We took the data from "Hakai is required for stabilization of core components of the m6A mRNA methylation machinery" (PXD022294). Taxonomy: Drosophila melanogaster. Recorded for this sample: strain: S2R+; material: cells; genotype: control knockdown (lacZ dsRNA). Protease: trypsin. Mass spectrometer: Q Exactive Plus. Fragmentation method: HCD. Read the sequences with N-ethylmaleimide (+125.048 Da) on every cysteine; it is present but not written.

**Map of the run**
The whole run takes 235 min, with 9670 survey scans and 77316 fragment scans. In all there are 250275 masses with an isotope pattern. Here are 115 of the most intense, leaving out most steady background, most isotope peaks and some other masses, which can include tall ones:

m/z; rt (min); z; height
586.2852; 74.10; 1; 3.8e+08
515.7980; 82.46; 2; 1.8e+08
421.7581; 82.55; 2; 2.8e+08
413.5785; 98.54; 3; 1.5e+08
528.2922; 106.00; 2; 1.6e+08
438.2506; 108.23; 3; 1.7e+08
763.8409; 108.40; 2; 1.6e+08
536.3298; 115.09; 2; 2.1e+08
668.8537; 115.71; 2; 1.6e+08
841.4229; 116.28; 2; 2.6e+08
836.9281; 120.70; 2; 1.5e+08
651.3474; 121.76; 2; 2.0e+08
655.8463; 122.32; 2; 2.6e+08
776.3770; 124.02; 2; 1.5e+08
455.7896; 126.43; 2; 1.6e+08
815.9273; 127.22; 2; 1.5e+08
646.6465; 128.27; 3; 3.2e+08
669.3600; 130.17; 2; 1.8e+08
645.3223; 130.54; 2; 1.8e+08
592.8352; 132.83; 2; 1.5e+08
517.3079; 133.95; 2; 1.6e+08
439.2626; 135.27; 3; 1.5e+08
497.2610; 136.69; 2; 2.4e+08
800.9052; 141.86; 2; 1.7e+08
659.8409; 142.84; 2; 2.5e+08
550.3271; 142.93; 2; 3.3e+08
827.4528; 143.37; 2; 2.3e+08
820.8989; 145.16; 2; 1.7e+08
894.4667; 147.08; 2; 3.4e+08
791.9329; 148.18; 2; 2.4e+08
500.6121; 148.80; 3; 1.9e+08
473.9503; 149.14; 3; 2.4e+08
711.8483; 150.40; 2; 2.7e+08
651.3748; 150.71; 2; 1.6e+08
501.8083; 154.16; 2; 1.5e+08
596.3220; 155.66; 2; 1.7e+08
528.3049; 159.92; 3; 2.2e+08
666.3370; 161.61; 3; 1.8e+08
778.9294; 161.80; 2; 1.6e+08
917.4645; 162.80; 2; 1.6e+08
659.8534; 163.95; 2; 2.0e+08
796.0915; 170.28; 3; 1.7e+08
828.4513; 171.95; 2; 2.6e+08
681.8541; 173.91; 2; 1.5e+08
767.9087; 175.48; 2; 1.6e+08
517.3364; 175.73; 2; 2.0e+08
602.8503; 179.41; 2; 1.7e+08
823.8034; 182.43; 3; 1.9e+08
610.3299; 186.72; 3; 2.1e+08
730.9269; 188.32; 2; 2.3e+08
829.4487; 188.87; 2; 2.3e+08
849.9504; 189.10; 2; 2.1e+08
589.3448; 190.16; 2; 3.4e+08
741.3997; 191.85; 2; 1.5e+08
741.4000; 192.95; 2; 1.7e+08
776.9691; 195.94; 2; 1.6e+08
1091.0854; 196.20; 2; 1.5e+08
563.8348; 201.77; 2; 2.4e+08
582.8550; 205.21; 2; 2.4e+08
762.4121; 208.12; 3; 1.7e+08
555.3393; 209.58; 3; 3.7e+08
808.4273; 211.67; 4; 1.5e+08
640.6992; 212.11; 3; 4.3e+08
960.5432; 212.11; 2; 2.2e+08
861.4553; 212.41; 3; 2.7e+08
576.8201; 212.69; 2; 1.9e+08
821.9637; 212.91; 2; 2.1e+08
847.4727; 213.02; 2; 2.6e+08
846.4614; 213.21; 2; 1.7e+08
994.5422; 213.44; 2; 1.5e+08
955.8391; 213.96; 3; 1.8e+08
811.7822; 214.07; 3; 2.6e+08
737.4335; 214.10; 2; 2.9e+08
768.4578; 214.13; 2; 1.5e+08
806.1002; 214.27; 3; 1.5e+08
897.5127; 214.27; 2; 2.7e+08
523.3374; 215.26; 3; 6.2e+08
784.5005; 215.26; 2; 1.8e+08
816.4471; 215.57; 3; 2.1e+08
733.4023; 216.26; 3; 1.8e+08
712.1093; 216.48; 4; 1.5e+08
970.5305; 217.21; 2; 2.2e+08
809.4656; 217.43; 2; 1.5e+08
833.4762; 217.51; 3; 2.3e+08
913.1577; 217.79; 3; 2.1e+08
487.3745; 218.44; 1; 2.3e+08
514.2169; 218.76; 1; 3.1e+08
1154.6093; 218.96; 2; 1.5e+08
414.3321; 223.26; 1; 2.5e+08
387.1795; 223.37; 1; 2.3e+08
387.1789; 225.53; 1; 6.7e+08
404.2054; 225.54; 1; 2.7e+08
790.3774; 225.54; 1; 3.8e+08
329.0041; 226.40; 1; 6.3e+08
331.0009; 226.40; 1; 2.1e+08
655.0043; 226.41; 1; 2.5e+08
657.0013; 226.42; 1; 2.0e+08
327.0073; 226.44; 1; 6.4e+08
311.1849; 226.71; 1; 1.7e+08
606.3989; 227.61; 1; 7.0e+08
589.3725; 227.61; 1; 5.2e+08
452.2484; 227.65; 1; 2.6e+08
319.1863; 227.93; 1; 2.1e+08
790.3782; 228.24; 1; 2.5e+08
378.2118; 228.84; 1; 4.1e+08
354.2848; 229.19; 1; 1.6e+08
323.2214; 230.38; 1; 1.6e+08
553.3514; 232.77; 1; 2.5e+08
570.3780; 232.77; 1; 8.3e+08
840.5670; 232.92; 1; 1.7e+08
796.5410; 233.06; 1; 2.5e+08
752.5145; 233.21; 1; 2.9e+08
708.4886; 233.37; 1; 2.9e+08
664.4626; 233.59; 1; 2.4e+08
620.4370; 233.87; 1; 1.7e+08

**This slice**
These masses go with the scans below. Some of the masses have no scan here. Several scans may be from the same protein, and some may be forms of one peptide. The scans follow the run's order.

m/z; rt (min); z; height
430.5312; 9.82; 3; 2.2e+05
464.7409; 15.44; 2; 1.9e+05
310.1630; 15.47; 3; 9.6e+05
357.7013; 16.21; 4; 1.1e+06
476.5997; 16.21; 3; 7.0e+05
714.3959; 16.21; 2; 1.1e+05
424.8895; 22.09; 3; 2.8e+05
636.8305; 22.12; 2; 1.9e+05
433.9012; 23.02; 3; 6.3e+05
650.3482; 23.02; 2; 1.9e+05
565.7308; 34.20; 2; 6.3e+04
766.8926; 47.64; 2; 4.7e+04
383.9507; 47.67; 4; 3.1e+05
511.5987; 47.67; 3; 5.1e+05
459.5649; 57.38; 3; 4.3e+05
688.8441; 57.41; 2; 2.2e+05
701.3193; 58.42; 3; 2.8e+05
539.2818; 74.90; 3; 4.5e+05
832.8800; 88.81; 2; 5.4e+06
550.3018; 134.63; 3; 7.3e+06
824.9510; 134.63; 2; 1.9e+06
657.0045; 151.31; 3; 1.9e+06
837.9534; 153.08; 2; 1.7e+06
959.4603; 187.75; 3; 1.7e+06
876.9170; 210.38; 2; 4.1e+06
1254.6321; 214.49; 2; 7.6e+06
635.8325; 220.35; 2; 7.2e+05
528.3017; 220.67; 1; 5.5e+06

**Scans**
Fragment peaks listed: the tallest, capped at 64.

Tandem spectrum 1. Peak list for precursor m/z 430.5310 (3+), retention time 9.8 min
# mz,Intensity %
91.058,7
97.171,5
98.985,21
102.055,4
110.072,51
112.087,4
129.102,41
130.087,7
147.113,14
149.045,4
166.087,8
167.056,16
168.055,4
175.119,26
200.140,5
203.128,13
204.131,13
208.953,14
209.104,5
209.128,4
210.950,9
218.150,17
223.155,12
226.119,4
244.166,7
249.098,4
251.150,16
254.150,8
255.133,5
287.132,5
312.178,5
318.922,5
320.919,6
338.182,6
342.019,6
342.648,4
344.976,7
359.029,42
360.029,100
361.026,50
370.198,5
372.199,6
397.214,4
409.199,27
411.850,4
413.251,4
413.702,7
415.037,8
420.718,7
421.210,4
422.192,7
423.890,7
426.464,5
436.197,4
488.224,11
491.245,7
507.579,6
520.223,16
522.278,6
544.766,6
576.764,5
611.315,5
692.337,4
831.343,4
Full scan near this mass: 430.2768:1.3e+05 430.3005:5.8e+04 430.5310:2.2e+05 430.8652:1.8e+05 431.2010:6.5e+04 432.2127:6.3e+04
Putative peptide: HLHAEEHM(+15.99)NR
Confidence in the match: confident
Protein: Zinc finger matrin-type protein CG9776 (CG9776, Q9V468)
Ion assignments: 175.119 y1+ | 436.197 y3+ | 287.132 y4++ | 831.343 y6+ | 520.223 y8++ | 576.764 y9++ | 251.150 b2+ | 372.199 y3-CH4SO+ | 255.133 y4-CH4SO++ | 342.648 y5-H2O++ | 488.224 y8-CH4SO++ | 544.766 y9-CH4SO++ | 370.198 b3-H2O+ | 223.155 a2+ | 409.199 parent-CH4SO+++ | 102.055 imm E | 110.072 imm H | 112.087 imm R-NH3

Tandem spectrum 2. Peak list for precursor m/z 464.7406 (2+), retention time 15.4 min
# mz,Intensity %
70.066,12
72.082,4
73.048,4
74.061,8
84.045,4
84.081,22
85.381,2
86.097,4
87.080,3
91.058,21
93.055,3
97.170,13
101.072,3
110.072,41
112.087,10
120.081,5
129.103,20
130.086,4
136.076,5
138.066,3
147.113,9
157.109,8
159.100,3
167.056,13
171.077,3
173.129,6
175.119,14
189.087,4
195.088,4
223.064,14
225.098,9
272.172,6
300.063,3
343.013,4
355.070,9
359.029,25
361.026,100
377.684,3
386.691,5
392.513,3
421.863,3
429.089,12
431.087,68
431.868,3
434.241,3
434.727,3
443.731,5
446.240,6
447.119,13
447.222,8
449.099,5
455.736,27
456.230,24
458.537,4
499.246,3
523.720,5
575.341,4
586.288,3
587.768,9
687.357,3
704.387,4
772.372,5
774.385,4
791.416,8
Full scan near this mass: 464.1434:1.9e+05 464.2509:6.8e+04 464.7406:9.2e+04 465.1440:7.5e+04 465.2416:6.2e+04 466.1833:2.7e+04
Putative peptide: HSEFRPR
Confidence in the match: confident
Protein: Zinc finger matrin-type protein CG9776 (CG9776, Q9V468)
Ion assignments: 175.119 y1+ | 272.172 y2+ | 575.341 y4+ | 704.387 y5+ | 791.416 y6+ | 225.098 b2+ | 377.684 b6++ | 157.109 y1-H2O+ | 687.357 y5-NH3+ | 774.385 y6-NH3+ | 455.736 parent-H2O++ | 456.230 parent-NH3++ | 70.066 imm P | 84.045 imm E-H2O | 110.072 imm H | 112.087 imm R-NH3 | 120.081 imm F

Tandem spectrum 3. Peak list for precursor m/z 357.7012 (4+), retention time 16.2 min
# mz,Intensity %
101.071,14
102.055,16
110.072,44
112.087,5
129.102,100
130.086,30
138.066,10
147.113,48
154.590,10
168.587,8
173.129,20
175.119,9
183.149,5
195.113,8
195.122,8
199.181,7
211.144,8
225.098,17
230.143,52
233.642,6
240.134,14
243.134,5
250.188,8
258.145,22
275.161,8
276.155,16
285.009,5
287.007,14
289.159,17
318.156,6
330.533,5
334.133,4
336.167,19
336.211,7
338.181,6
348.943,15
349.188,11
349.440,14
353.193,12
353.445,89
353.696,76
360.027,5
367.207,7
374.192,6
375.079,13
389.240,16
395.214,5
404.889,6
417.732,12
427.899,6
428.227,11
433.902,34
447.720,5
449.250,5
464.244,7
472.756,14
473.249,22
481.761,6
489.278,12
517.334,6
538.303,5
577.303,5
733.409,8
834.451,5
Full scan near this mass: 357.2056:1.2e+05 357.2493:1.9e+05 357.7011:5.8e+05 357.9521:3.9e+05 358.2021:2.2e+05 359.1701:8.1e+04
Putative peptide: KSHIQTSEKIEK
Confidence in the match: confident
Protein: Zinc finger matrin-type protein CG9776 (CG9776, Q9V468)
Ion assignments: 147.113 y1+ | 276.155 y2+ | 389.240 y3+ | 195.122 y3++ | 517.334 y4+ | 733.409 y6+ | 367.207 y6++ | 834.451 y7+ | 417.732 y7++ | 481.761 y8++ | 538.303 y9++ | 404.889 y10+++ | 433.902 y11+++ | 353.193 b3+ | 233.642 b4++ | 427.899 b11+++ | 129.102 y1-H2O+ | 130.086 y1-NH3+ | 258.145 y2-H2O+ | 472.756 y8-H2O++ | 473.249 y8-NH3++ | 336.167 b3-NH3+ | 168.587 b3-NH3++ | 449.250 b4-NH3+ | 577.303 b5-NH3+ | 289.159 b5-NH3++ | 447.720 b8-NH3++ | 353.445 parent-NH3++++ | 225.098 internal-SH | 243.134 internal-IE | 338.181 internal-SHI | 101.071 imm Q | 102.055 imm E | 110.072 imm H | 353.696 parent-NH3++++ M+1

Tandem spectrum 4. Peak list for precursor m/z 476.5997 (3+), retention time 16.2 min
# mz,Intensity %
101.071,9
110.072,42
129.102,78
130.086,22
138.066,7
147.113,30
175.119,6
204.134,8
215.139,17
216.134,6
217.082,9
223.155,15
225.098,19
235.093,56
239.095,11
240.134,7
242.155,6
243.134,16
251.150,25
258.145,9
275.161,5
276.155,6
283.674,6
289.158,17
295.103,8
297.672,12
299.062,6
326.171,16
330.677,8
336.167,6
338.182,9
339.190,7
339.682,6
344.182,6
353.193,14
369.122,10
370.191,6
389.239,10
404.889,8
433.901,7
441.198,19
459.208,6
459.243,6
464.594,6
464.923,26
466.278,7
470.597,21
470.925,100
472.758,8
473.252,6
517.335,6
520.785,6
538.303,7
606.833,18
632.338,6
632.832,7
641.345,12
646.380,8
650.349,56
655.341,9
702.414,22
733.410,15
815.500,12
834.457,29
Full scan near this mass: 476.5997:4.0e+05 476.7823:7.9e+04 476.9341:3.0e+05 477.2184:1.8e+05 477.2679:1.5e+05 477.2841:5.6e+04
The same neutral mass as scan 3, at another charge and at about the same time. Recurring here: scan 3's y2+, y3+, y4+, y6+, y7+, y9++, y10+++ and y11+++.
Putative peptide: KSHIQTSEKIEK
Confidence in the match: confident
Protein: Zinc finger matrin-type protein CG9776 (CG9776, Q9V468)
Ion assignments: 147.113 y1+ | 276.155 y2+ | 389.239 y3+ | 517.335 y4+ | 646.380 y5+ | 733.410 y6+ | 834.457 y7+ | 538.303 y9++ | 606.833 y10++ | 404.889 y10+++ | 650.349 y11++ | 433.901 y11+++ | 216.134 b2+ | 353.193 b3+ | 466.278 b4+ | 297.672 b5++ | 641.345 b11++ | 129.102 y1-H2O+ | 130.086 y1-NH3+ | 258.145 y2-H2O+ | 472.758 y8-H2O++ | 473.252 y8-NH3++ | 336.167 b3-NH3+ | 289.158 b5-NH3++ | 339.190 b6-H2O++ | 339.682 b6-NH3++ | 632.338 b11-H2O++ | 632.832 b11-NH3++ | 470.597 parent-H2O+++ | 470.925 parent-NH3+++ | 215.139 internal-IE-CO | 217.082 internal-SE | 223.155 internal-HI-CO | 225.098 internal-SH | 243.134 internal-IE | 251.150 internal-HI | 338.182 internal-SHI | 101.071 imm Q | 110.072 imm H

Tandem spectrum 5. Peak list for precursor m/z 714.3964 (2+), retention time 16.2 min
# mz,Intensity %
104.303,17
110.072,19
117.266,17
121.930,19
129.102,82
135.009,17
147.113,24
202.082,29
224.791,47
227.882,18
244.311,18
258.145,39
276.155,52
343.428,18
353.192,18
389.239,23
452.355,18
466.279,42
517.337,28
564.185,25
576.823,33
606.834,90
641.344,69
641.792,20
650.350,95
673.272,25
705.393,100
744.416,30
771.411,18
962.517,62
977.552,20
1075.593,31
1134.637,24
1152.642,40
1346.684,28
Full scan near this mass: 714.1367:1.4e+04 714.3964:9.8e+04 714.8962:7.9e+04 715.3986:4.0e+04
The same neutral mass as scan 4, in a different charge state and at about the same time. Recurring here: that scan's b4+, b11++, y1+, y2+, y3+, y4+, y10++ and y11++.
Putative peptide: KSHIQTSEKIEK
Confidence in the match: confident
Protein: Zinc finger matrin-type protein CG9776 (CG9776, Q9V468)
Ion assignments: 147.113 y1+ | 276.155 y2+ | 389.239 y3+ | 517.337 y4+ | 962.517 y8+ | 1075.593 y9+ | 606.834 y10++ | 650.350 y11++ | 353.192 b3+ | 466.279 b4+ | 1152.642 b10+ | 576.823 b10++ | 641.344 b11++ | 129.102 y1-H2O+ | 258.145 y2-H2O+ | 1134.637 b10-H2O+ | 705.393 parent-H2O++ | 110.072 imm H

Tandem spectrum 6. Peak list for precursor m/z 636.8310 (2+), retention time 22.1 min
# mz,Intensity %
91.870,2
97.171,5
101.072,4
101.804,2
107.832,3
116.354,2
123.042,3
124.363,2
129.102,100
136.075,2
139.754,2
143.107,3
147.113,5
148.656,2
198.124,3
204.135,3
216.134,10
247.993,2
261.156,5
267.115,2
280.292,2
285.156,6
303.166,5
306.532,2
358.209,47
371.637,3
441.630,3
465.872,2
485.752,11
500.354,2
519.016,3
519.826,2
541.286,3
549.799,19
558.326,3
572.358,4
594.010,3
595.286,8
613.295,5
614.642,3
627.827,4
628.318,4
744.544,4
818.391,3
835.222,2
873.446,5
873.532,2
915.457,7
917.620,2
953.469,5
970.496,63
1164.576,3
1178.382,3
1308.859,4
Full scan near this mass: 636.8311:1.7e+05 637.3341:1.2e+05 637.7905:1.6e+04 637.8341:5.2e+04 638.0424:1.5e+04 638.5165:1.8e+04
Putative peptide: SSKPSNNSLPGGK
Confidence in the match: confident
Protein: Zinc finger matrin-type protein CG9776 (CG9776, Q9V468)
Ion assignments: 147.113 y1+ | 204.135 y2+ | 261.156 y3+ | 358.209 y4+ | 558.326 y6+ | 873.446 y9+ | 970.496 y10+ | 485.752 y10++ | 549.799 y11++ | 303.166 b3+ | 915.457 b9+ | 129.102 y1-H2O+ | 953.469 y10-NH3+ | 541.286 y11-NH3++ | 285.156 b3-H2O+ | 627.827 parent-H2O++ | 628.318 parent-NH3++ | 198.124 internal-SK-H2O | 216.134 internal-SK | 613.295 internal-PSNNSL

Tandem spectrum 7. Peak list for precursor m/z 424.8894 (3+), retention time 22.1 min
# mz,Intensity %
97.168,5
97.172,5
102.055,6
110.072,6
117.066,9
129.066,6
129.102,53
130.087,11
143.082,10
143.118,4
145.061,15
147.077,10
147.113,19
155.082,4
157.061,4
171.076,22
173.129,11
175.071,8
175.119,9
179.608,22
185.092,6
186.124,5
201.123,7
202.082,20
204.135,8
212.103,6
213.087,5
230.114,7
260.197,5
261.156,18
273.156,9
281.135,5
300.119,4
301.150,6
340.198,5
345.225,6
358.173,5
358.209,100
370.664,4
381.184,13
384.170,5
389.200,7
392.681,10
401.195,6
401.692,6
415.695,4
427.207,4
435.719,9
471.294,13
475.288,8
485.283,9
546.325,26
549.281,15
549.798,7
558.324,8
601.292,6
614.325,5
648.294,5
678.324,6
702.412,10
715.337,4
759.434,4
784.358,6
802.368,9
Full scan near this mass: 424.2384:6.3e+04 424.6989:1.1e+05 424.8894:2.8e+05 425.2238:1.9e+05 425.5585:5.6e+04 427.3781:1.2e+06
Same neutral mass as scan 6, at another charge and at about the same time. Shared peaks include that scan's y1+, y2+, y3+, y4+, y6+ and y11++.
Putative peptide: SSKPSNNSLPGGK
Confidence in the match: confident
Protein: Zinc finger matrin-type protein CG9776 (CG9776, Q9V468)
Ion assignments: 147.113 y1+ | 204.135 y2+ | 261.156 y3+ | 358.209 y4+ | 179.608 y4++ | 471.294 y5+ | 558.324 y6+ | 549.798 y11++ | 175.071 b2+ | 601.292 b6+ | 301.150 b6++ | 715.337 b7+ | 358.173 b7++ | 802.368 b8+ | 401.692 b8++ | 129.102 y1-H2O+ | 130.087 y1-NH3+ | 186.124 y2-H2O+ | 340.198 y4-H2O+ | 157.061 b2-H2O+ | 143.082 b3-H2O++ | 784.358 b8-H2O+ | 392.681 b8-H2O++ | 147.077 a2+ | 155.082 internal-PG | 173.129 internal-SL-CO | 185.092 internal-PS | 201.123 internal-SL | 212.103 internal-PGG
Further peaks fit a co-eluting peptide: SGGVATQVK (2+), giving 145.061 b2+ | 202.082 b3+ | 475.288 y4+ | 546.325 y5+ | 702.412 y7+ | 759.434 y8+

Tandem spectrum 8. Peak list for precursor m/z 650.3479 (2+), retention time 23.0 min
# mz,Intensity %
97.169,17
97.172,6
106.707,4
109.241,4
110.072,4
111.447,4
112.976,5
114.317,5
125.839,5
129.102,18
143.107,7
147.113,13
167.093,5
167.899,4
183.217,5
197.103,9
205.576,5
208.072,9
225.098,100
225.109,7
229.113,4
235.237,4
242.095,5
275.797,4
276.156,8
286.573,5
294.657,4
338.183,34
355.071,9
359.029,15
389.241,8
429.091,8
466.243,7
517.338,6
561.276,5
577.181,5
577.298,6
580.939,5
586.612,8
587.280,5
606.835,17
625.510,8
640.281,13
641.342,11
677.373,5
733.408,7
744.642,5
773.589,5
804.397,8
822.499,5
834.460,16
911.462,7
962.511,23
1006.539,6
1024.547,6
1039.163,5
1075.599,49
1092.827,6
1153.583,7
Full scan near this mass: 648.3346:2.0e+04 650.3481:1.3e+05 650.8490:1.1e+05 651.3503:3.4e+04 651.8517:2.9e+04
Against scan 3, this peptide measures about 128.09 Da lighter. Recurring here: scan 3's y1+, y2+, y3+, y4+, y6+ and y7+. Shifted by that mass: that scan's b3+ to 225.098 (b2+ here).
Putative peptide: SHIQTSEKIEK
Confidence in the match: confident
Protein: Zinc finger matrin-type protein CG9776 (CG9776, Q9V468)
Ion assignments: 147.113 y1+ | 276.156 y2+ | 389.241 y3+ | 517.338 y4+ | 733.408 y6+ | 834.460 y7+ | 962.511 y8+ | 1075.599 y9+ | 606.835 y10++ | 225.098 b2+ | 338.183 b3+ | 466.243 b4+ | 911.462 b8+ | 1024.547 b9+ | 1153.583 b10+ | 577.298 b10++ | 129.102 y1-H2O+ | 1006.539 b9-H2O+ | 197.103 a2+ | 641.342 parent-H2O++ | 110.072 imm H

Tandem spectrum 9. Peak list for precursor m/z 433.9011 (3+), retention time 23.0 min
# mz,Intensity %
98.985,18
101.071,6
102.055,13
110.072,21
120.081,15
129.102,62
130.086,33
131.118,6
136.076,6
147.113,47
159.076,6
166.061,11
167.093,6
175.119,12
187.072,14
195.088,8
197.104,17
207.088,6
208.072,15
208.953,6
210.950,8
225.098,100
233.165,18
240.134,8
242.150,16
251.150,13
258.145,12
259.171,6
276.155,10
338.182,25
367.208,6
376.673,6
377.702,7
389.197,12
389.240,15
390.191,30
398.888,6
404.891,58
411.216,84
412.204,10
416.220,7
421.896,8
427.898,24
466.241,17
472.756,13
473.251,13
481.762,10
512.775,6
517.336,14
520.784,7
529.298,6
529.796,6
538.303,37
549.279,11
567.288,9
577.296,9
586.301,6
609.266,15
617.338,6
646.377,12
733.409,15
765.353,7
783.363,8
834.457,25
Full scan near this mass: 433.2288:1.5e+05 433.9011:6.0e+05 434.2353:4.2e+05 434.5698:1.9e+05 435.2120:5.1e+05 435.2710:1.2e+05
The same neutral mass as scan 8, in a different charge state and at about the same time. Recurring here: scan 8's b4+, b10++, y1+, y2+, y3+, y4+, y6+ and y7+.
Putative peptide: SHIQTSEKIEK
Confidence in the match: confident
Protein: Zinc finger matrin-type protein CG9776 (CG9776, Q9V468)
Ion assignments: 147.113 y1+ | 276.155 y2+ | 389.240 y3+ | 517.336 y4+ | 259.171 y4++ | 646.377 y5+ | 733.409 y6+ | 367.208 y6++ | 834.457 y7+ | 481.762 y8++ | 538.303 y9++ | 404.891 y10+++ | 225.098 b2+ | 338.182 b3+ | 466.241 b4+ | 567.288 b5+ | 783.363 b7+ | 512.775 b9++ | 577.296 b10++ | 129.102 y1-H2O+ | 130.086 y1-NH3+ | 258.145 y2-H2O+ | 472.756 y8-H2O++ | 473.251 y8-NH3++ | 529.298 y9-H2O++ | 207.088 b2-H2O+ | 549.279 b5-H2O+ | 765.353 b7-H2O+ | 197.104 a2+ | 427.898 parent-H2O+++ | 242.150 internal-IQ | 251.150 internal-HI | 101.071 imm Q | 102.055 imm E | 110.072 imm H | 529.796 y9-H2O++ M+1

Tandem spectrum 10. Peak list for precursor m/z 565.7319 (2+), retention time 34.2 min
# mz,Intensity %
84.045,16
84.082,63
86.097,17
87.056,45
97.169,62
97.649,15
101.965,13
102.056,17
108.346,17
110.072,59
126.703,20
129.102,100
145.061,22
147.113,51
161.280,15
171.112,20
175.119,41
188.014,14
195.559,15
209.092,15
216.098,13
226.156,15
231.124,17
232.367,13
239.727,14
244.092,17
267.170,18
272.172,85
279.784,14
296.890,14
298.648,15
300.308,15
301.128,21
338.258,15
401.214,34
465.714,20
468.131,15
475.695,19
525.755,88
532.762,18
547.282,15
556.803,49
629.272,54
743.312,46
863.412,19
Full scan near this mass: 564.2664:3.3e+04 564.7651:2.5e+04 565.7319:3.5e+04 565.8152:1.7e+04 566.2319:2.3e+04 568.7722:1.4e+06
Putative peptide: SGNENCEPR
Confidence in the match: fairly confident
Protein: Zinc finger matrin-type protein CG9776 (CG9776, Q9V468)
Ion assignments: 175.119 y1+ | 272.172 y2+ | 401.214 y3+ | 629.272 y4+ | 743.312 y5+ | 145.061 b2+ | 84.045 imm E-H2O | 87.056 imm N | 102.056 imm E

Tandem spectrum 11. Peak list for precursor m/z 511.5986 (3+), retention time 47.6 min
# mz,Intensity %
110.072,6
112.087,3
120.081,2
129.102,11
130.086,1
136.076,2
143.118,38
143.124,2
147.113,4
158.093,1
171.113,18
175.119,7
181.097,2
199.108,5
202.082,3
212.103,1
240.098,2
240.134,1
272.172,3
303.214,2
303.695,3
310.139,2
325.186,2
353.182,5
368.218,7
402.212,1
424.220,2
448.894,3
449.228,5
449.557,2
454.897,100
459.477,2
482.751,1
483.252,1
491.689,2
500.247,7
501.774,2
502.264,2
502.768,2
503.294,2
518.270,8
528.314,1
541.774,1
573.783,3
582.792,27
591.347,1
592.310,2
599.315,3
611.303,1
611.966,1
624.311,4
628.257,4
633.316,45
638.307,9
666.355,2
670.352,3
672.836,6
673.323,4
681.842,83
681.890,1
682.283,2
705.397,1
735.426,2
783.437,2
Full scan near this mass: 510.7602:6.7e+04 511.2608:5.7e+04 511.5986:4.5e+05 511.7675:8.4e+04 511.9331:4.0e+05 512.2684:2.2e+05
Putative peptide: AVPTEANDEKFRR
Confidence in the match: confident
Protein: Zinc finger matrin-type protein CG9776 (CG9776, Q9V468)
Ion assignments: 175.119 y1+ | 303.695 y4++ | 735.426 y5+ | 368.218 y5++ | 482.751 y7++ | 518.270 y8++ | 582.792 y9++ | 633.316 y10++ | 681.842 y11++ | 454.897 y11+++ | 171.113 b2+ | 158.093 y1-NH3+ | 573.783 y9-H2O++ | 624.311 y10-H2O++ | 672.836 y11-H2O++ | 673.323 y11-NH3++ | 143.118 a2+ | 181.097 internal-PT-H2O | 199.108 internal-PT | 628.257 internal-PTEAND | 112.087 imm R-NH3 | 120.081 imm F | 483.252 y7++ M+1

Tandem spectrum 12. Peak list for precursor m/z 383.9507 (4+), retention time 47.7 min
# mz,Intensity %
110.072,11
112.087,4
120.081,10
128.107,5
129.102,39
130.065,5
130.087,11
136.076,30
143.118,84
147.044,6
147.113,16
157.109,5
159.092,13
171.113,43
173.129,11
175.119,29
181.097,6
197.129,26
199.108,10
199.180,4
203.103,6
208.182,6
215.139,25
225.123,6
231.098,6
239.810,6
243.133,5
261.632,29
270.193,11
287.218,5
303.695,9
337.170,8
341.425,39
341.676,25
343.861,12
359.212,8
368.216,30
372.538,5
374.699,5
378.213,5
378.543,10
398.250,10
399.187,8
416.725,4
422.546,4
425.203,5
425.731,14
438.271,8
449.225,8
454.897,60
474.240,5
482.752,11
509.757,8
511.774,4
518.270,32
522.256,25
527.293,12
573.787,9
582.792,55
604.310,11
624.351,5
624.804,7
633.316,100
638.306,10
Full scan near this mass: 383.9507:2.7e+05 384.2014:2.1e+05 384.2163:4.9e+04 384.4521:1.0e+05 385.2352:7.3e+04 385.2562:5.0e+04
The same neutral mass as scan 11, at another charge and at about the same time. The peaks in common include scan 11's y1+, y4++, y5++, y7++, y8++, y9++, y10++ and y11+++.
Putative peptide: AVPTEANDEKFRR
Confidence in the match: confident
Protein: Zinc finger matrin-type protein CG9776 (CG9776, Q9V468)
Ion assignments: 175.119 y1+ | 303.695 y4++ | 368.216 y5++ | 425.731 y6++ | 482.752 y7++ | 518.270 y8++ | 582.792 y9++ | 633.316 y10++ | 422.546 y10+++ | 454.897 y11+++ | 341.425 y11++++ | 171.113 b2+ | 157.109 y1-H2O+ | 359.212 y5-H2O++ | 416.725 y6-H2O++ | 474.240 y7-NH3++ | 509.757 y8-NH3++ | 573.787 y9-H2O++ | 624.804 y10-NH3++ | 143.118 a2+ | 181.097 internal-PT-H2O | 197.129 internal-VP | 199.108 internal-PT | 203.103 internal-TE-CO | 231.098 internal-TE | 399.187 internal-PTEA | 112.087 imm R-NH3 | 120.081 imm F | 341.676 y11++++ M+1
Further peaks fit a co-eluting peptide: RLQEWYKK (3+), giving 147.113 y1+ | 270.193 b2+ | 398.250 b3+ | 438.271 y3+ | 527.293 b4+ | 624.351 y4+

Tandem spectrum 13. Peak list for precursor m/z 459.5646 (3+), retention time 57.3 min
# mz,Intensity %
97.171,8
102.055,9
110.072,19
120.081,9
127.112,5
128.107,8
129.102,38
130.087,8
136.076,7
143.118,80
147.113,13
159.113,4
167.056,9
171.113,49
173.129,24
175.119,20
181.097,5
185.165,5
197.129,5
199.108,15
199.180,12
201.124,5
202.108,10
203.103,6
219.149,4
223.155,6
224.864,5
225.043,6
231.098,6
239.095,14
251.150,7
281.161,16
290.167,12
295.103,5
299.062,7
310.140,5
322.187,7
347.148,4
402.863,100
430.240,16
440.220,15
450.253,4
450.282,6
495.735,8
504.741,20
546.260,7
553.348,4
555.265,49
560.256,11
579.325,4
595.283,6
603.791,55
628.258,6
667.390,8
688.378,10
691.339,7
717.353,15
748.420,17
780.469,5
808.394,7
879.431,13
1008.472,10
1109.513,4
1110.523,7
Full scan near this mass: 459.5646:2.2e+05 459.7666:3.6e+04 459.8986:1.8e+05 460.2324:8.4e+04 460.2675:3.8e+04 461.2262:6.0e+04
Relative to scan 12, this peptide measures about 156.10 Da lighter. The peaks in common include scan 12's b2+ and y1+. Shifted by that mass, divided by the ion's charge: scan 12's y5++ to 290.167 (y4++ here), y8++ to 440.220 (y7++ here), y9++ to 504.741 (y8++ here), y10++ to 555.265 (y9++ here), y11+++ to 402.863 (y10+++ here).
Putative peptide: AVPTEANDEKFR
Confidence in the match: confident
Protein: Zinc finger matrin-type protein CG9776 (CG9776, Q9V468)
Ion assignments: 175.119 y1+ | 322.187 y2+ | 450.282 y3+ | 579.325 y4+ | 290.167 y4++ | 808.394 y6+ | 879.431 y7+ | 440.220 y7++ | 1008.472 y8+ | 504.741 y8++ | 1109.513 y9+ | 555.265 y9++ | 603.791 y10++ | 402.863 y10+++ | 171.113 b2+ | 281.161 y4-H2O++ | 495.735 y8-H2O++ | 546.260 y9-H2O++ | 595.283 y10-NH3++ | 143.118 a2+ | 181.097 internal-PT-H2O | 197.129 internal-VP | 199.108 internal-PT | 203.103 internal-TE-CO | 231.098 internal-TE | 628.258 internal-PTEAND | 102.055 imm E | 120.081 imm F

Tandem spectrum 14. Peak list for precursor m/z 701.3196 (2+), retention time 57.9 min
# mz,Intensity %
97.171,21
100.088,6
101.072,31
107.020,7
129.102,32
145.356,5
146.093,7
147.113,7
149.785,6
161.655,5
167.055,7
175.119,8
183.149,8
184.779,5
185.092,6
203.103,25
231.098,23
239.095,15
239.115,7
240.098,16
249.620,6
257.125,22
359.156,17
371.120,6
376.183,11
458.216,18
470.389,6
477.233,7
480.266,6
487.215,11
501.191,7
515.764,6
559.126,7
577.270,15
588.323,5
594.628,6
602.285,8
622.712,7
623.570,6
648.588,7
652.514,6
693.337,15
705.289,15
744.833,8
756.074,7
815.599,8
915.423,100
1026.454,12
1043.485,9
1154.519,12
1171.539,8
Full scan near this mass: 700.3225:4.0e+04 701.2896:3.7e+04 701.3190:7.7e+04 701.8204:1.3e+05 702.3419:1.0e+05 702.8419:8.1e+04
Putative peptide: TEQQPICQSDK
Confidence in the match: confident
Protein: Zinc finger matrin-type protein CG9776 (CG9776, Q9V468)
Ion assignments: 147.113 y1+ | 477.233 y4+ | 705.289 y5+ | 915.423 y7+ | 458.216 y7++ | 1043.485 y8+ | 1171.539 y9+ | 231.098 b2+ | 359.156 b3+ | 487.215 b4+ | 129.102 y1-H2O+ | 1026.454 y8-NH3+ | 1154.519 y9-NH3+ | 577.270 y9-H2O++ | 203.103 a2+ | 257.125 internal-QQ | 101.072 imm Q

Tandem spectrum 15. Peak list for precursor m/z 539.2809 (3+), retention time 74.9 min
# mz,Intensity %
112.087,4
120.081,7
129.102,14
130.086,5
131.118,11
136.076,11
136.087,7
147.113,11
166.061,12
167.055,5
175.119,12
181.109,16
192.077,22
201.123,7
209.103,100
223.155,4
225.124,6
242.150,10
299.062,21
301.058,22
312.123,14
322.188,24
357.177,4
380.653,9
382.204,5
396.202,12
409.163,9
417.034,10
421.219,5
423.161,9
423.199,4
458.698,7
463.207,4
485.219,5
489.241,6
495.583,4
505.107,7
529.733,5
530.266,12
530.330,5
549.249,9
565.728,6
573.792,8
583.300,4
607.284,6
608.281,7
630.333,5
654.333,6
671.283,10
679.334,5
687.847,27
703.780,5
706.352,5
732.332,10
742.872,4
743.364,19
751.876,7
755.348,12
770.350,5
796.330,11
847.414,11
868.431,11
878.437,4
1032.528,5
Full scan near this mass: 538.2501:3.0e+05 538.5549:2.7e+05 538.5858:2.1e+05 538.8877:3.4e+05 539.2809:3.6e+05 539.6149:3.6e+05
Putative peptide: LQDLNGKSDDGVNIK
Confidence in the match: confident
Protein: Zinc finger matrin-type protein CG9776 (CG9776, Q9V468)
Ion assignments: 147.113 y1+ | 530.330 y5+ | 847.414 y8+ | 1032.528 y10+ | 573.792 y11++ | 630.333 y12++ | 687.847 y13++ | 751.876 y14++ | 242.150 b2+ | 357.177 b3+ | 129.102 y1-H2O+ | 130.086 y1-NH3+ | 743.364 y7-NH3+ | 679.334 y13-NH3++ | 742.872 y14-H2O++ | 225.124 b2-NH3+

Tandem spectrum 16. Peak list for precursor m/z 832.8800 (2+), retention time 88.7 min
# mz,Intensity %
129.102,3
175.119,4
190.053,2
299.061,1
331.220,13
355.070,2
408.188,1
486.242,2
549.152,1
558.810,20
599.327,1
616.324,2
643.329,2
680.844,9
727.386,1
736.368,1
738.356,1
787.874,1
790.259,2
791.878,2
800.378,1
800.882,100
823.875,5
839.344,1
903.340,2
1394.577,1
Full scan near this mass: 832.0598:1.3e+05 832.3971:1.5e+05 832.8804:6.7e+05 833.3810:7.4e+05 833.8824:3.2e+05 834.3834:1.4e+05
Putative peptide: (+42.01)-M(+15.99)DEDSATIQLGDRR
Confidence in the match: fairly confident
Protein: Zinc finger matrin-type protein CG9776 (CG9776, Q9V468)
Ion assignments: 175.119 y1+ | 331.220 y2+ | 558.810 y10++ | 616.324 y11++ | 680.844 y12++ | 738.356 y13++ | 190.053 b1+ | 549.152 b4+ | 486.242 y4-NH3+ | 599.327 y5-NH3+ | 727.386 y6-NH3+ | 790.259 b7-H2O+ | 903.340 b8-H2O+ | 800.882 parent-CH4SO++ | 823.875 parent-H2O++

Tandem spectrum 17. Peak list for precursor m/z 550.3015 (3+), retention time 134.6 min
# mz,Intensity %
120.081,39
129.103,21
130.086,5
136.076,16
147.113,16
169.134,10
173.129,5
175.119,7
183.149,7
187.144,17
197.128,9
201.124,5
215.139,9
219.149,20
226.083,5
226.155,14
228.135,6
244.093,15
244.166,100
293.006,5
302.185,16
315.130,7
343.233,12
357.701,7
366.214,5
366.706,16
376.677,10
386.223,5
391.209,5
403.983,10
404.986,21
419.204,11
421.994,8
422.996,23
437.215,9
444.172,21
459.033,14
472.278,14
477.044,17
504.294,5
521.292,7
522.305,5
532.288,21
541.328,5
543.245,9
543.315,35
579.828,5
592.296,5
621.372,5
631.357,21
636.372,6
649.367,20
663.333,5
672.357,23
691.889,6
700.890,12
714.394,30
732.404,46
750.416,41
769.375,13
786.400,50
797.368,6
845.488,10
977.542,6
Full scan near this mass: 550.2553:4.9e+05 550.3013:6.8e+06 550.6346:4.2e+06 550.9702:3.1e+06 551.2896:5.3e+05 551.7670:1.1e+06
Putative peptide: EGIHLVTINEAEVPK
Confidence in the match: confident
Protein: Zinc finger matrin-type protein CG9776 (CG9776, Q9V468)
Ion assignments: 147.113 y1+ | 244.166 y2+ | 343.233 y3+ | 472.278 y4+ | 543.315 y5+ | 672.357 y6+ | 786.400 y7+ | 437.215 b4+ | 649.367 b6+ | 750.416 b7+ | 977.542 b9+ | 129.103 y1-H2O+ | 130.086 y1-NH3+ | 226.155 y2-H2O+ | 769.375 y7-NH3+ | 419.204 b4-H2O+ | 532.288 b5-H2O+ | 631.357 b6-H2O+ | 732.404 b7-H2O+ | 366.706 b7-H2O++ | 845.488 b8-H2O+ | 621.372 a6+ | 169.134 internal-VP-CO | 173.129 internal-VT-CO | 187.144 internal-TI-CO | 197.128 internal-VP | 201.124 internal-VT | 215.139 internal-TI | 226.083 internal-NE-H2O | 228.135 internal-IN | 244.093 internal-NE | 315.130 internal-NEA | 444.172 internal-NEAE

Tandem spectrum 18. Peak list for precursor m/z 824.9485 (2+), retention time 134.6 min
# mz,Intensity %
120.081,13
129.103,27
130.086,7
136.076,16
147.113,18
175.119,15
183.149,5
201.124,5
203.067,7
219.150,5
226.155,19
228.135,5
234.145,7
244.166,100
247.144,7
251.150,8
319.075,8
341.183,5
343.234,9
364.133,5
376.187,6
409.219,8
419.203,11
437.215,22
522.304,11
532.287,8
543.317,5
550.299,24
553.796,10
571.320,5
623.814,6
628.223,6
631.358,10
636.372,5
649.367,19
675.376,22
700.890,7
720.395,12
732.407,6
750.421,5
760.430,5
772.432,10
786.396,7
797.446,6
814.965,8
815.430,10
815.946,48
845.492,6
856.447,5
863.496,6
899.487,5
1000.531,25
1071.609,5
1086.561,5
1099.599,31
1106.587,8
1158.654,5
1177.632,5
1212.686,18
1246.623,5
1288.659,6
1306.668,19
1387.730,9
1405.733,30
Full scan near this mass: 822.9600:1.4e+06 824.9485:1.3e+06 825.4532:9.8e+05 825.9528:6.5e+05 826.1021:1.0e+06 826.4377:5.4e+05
The same neutral mass as scan 17, at another charge and at about the same time. Shared peaks include scan 17's b4+, b6+, b7+, y1+, y2+, y3+, y5+ and y7+.
Putative peptide: EGIHLVTINEAEVPK
Confidence in the match: confident
Protein: Zinc finger matrin-type protein CG9776 (CG9776, Q9V468)
Ion assignments: 147.113 y1+ | 244.166 y2+ | 343.234 y3+ | 543.317 y5+ | 786.396 y7+ | 899.487 y8+ | 1000.531 y9+ | 1099.599 y10+ | 1212.686 y11+ | 675.376 y12++ | 760.430 y14++ | 437.215 b4+ | 550.299 b5+ | 649.367 b6+ | 750.421 b7+ | 863.496 b8+ | 1106.587 b10+ | 553.796 b10++ | 1177.632 b11+ | 1306.668 b12+ | 1405.733 b13+ | 129.103 y1-H2O+ | 130.086 y1-NH3+ | 226.155 y2-H2O+ | 419.203 b4-H2O+ | 532.287 b5-H2O+ | 631.358 b6-H2O+ | 732.407 b7-H2O+ | 845.492 b8-H2O+ | 1288.659 b12-H2O+ | 1387.730 b13-H2O+ | 409.219 a4+ | 522.304 a5+ | 815.946 parent-H2O++ | 201.124 internal-VT | 228.135 internal-IN | 251.150 internal-IH

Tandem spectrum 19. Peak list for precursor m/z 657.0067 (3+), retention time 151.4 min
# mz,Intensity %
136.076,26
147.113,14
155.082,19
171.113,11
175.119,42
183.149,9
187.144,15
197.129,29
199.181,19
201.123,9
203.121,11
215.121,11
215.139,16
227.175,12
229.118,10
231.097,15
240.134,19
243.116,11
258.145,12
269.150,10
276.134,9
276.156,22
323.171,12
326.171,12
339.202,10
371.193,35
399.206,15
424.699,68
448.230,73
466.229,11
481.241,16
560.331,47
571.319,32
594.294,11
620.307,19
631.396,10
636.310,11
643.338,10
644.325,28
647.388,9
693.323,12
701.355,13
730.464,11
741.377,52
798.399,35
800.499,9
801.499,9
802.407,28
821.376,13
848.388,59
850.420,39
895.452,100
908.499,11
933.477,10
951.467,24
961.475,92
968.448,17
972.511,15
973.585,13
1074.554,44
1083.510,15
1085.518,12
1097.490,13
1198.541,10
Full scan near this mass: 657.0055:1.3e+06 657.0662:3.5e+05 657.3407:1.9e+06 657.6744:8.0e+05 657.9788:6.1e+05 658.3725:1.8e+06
Putative peptide: (+26.02)-LGNAVDHDLLPGPPGVDEK
Confidence in the match: tentative
Protein: Zinc finger matrin-type protein CG9776 (CG9776, Q9V468), if the peptide is right
Ion assignments: 147.113 y1+ | 276.156 y2+ | 644.325 y6+ | 741.377 y7+ | 371.193 y7++ | 798.399 y8+ | 895.452 y9+ | 448.230 y9++ | 197.129 b2+ | 848.388 b8+ | 424.699 b8++ | 961.475 b9+ | 481.241 b9++ | 1074.554 b10+ | 258.145 y2-H2O+ | 933.477 a9+ | 155.082 internal-PG | 171.113 internal-AV | 199.181 internal-LL-CO | 201.123 internal-DL-CO | 227.175 internal-LL | 229.118 internal-DL | 466.229 internal-PPGVD

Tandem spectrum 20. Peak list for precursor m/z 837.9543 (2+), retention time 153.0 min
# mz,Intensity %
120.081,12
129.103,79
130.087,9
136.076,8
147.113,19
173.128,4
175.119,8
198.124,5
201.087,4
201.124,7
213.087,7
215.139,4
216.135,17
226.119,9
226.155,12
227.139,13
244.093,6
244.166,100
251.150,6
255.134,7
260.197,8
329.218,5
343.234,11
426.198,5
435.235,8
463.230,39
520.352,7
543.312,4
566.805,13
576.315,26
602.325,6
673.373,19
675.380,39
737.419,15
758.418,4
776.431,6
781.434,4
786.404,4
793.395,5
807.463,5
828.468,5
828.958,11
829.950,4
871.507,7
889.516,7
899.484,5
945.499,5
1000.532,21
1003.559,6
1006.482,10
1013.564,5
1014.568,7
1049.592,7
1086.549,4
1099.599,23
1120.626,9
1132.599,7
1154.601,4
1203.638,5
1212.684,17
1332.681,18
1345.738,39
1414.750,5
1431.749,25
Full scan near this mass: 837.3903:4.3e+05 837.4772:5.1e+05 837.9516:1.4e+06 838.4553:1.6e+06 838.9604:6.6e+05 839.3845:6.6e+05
Relative to scan 17, the neutral mass is about 26.01 Da heavier. Shared peaks include that scan's y1+, y2+, y3+, y5+ and y7+. Moved by the same mass: scan 17's b4+ to 463.230, b6+ to 675.380, b7+ to 776.431, b9+ to 1003.559.
Putative peptide: (+26.02)-EGIHLVTINEAEVPK
Confidence in the match: fairly confident
Protein: Zinc finger matrin-type protein CG9776 (CG9776, Q9V468)
Ion assignments: 147.113 y1+ | 244.166 y2+ | 343.234 y3+ | 543.312 y5+ | 786.404 y7+ | 899.484 y8+ | 1000.532 y9+ | 1099.599 y10+ | 1212.684 y11+ | 213.087 b2+ | 463.230 b4+ | 576.315 b5+ | 675.380 b6+ | 776.431 b7+ | 889.516 b8+ | 1003.559 b9+ | 1132.599 b10+ | 566.805 b10++ | 1203.638 b11+ | 602.325 b11++ | 1332.681 b12+ | 1431.749 b13+ | 129.103 y1-H2O+ | 130.087 y1-NH3+ | 226.155 y2-H2O+ | 227.139 y2-NH3+ | 758.418 b7-H2O+ | 871.507 b8-H2O+ | 435.235 a4+ | 828.958 parent-H2O++ | 173.128 internal-VT-CO | 201.087 internal-EA | 201.124 internal-VT | 215.139 internal-TI | 244.093 internal-NE | 251.150 internal-IH

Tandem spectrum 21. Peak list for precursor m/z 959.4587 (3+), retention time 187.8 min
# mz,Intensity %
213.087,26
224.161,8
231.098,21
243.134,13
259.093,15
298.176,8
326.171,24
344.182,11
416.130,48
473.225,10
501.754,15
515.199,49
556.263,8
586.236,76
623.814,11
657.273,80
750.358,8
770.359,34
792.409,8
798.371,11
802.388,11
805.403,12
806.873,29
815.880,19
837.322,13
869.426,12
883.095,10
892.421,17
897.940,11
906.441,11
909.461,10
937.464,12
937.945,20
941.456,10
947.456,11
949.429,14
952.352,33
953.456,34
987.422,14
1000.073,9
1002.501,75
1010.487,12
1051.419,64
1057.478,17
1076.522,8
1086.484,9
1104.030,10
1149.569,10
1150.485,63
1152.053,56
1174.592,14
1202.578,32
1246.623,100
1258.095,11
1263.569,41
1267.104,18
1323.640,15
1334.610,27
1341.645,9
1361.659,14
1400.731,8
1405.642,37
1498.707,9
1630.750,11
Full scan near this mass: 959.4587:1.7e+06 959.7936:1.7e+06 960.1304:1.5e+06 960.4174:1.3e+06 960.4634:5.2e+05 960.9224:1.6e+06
Putative peptide: ETIETPWHVGIDHDPFPTFENAPAR
Confidence in the match: fairly confident
Protein: Zinc finger matrin-type protein CG9776 (CG9776, Q9V468)
Ion assignments: 1002.501 y9+ | 501.754 y9++ | 1149.569 y10+ | 1246.623 y11+ | 623.814 y11++ | 1361.659 y12+ | 1498.707 y13+ | 892.421 y16++ | 1010.487 y18++ | 1152.053 y20++ | 1202.578 y21++ | 1267.104 y22++ | 1323.640 y23++ | 231.098 b2+ | 344.182 b3+ | 473.225 b4+ | 1630.750 b14+ | 815.880 b14++ | 937.945 b16++ | 798.371 y14-H2O++ | 1258.095 y22-H2O++ | 213.087 b2-H2O+ | 326.171 b3-H2O+ | 556.263 b5-H2O+ | 806.873 b14-H2O++ | 953.456 parent-H2O+++ | 243.134 internal-IE

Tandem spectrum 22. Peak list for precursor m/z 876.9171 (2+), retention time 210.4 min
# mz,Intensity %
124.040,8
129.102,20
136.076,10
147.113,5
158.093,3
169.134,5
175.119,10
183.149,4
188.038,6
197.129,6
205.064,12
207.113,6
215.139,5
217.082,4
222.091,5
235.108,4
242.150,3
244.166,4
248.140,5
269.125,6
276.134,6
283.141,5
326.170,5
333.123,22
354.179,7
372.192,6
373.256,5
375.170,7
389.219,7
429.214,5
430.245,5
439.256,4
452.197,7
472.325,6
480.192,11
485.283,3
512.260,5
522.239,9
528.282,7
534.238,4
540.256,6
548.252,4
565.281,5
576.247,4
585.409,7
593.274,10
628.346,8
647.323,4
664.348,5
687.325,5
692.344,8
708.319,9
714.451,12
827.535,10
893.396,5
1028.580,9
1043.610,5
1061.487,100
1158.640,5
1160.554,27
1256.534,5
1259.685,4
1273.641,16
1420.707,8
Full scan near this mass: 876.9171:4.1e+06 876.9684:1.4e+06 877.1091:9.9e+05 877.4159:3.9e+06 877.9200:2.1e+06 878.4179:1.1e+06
Putative peptide: GM(+15.99)QFLVPANAWFCK
Confidence in the match: confident
Protein: Zinc finger matrin-type protein CG9776 (CG9776, Q9V468)
Ion assignments: 147.113 y1+ | 375.170 y2+ | 522.239 y3+ | 708.319 y4+ | 893.396 y6+ | 1061.487 y8+ | 1160.554 y9+ | 1273.641 y10+ | 1420.707 y11+ | 205.064 b2+ | 333.123 b3+ | 480.192 b4+ | 593.274 b5+ | 692.344 b6+ | 129.102 y1-H2O+ | 269.125 b3-CH4SO+ | 576.247 b5-NH3+ | 628.346 b6-CH4SO+ | 452.197 a4+ | 565.281 a5+ | 664.348 a6+ | 169.134 internal-VP-CO | 197.129 internal-VP | 248.140 internal-QF-CO | 276.134 internal-QF | 283.141 internal-PAN | 354.179 internal-PANA | 389.219 internal-QFL | 540.256 internal-PANAW | 687.325 internal-PANAWF

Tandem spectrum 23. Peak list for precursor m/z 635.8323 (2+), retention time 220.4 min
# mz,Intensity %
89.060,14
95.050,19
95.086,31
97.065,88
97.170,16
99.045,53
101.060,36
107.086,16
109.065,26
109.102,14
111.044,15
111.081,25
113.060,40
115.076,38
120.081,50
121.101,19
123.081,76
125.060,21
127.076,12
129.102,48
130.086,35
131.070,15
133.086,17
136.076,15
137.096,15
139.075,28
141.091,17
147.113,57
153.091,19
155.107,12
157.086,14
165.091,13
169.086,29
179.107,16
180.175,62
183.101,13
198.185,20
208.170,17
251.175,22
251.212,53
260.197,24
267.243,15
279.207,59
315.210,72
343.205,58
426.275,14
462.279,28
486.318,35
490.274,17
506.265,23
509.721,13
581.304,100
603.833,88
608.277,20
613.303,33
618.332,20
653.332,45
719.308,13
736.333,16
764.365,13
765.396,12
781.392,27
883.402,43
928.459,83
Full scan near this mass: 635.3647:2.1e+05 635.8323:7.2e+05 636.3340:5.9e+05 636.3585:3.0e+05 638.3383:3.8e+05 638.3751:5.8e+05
Putative peptide: (+42.01)-MYKKTAYAPR
Confidence in the match: doubtful
Protein: adenylate cyclase (ACXB, Q9VK52), if the peptide is right
Ion assignments: 343.205 y3+ | 506.265 y4+ | 765.396 b6+ | 928.459 b7+ | 136.076 imm Y

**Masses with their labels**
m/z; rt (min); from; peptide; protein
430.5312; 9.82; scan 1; HLHAEEHM(+15.99)NR; CG9776
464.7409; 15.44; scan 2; HSEFRPR; CG9776
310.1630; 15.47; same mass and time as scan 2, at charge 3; HSEFRPR; CG9776
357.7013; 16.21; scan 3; KSHIQTSEKIEK; CG9776
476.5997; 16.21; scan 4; KSHIQTSEKIEK; CG9776
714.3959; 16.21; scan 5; KSHIQTSEKIEK; CG9776
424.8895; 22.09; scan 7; SSKPSNNSLPGGK; CG9776
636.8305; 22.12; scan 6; SSKPSNNSLPGGK; CG9776
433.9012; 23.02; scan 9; SHIQTSEKIEK; CG9776
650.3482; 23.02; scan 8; SHIQTSEKIEK; CG9776
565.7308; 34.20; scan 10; SGNENCEPR; CG9776
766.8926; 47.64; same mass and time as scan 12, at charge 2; AVPTEANDEKFRR; CG9776
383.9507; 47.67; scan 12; AVPTEANDEKFRR; CG9776
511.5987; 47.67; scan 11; AVPTEANDEKFRR; CG9776
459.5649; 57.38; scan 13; AVPTEANDEKFR; CG9776
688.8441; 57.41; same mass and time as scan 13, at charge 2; AVPTEANDEKFR; CG9776
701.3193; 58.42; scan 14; TEQQPICQSDK; CG9776
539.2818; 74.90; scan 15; LQDLNGKSDDGVNIK; CG9776
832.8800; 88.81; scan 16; (+42.01)-M(+15.99)DEDSATIQLGDRR; CG9776
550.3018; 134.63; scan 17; EGIHLVTINEAEVPK; CG9776
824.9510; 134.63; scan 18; EGIHLVTINEAEVPK; CG9776
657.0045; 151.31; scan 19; (+26.02)-LGNAVDHDLLPGPPGVDEK (uncertain); CG9776, if the peptide is right
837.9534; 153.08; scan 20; (+26.02)-EGIHLVTINEAEVPK; CG9776
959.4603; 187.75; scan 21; ETIETPWHVGIDHDPFPTFENAPAR; CG9776
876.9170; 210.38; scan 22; GM(+15.99)QFLVPANAWFCK; CG9776
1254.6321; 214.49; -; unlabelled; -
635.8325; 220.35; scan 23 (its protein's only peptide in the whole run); (+42.01)-MYKKTAYAPR (only a guess); ACXB, if the peptide is right (rests on one peptide)
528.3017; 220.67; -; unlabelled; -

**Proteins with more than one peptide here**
- Scans 1, 2, 3, 4, 5, 6, 7, 8, 9, 10, 11, 12, 13, 14, 15, 16, 17, 18, 20, 21 and 22: 14 peptides of Zinc finger matrin-type protein CG9776 (CG9776, Q9V468). These scans cover residues 1-14, 34-42, 496-530, 536-549, 671-681, 789-801, 886-892, 915-927 and 1144-1185 of its 1260 residues. Scan 19 may belong here too.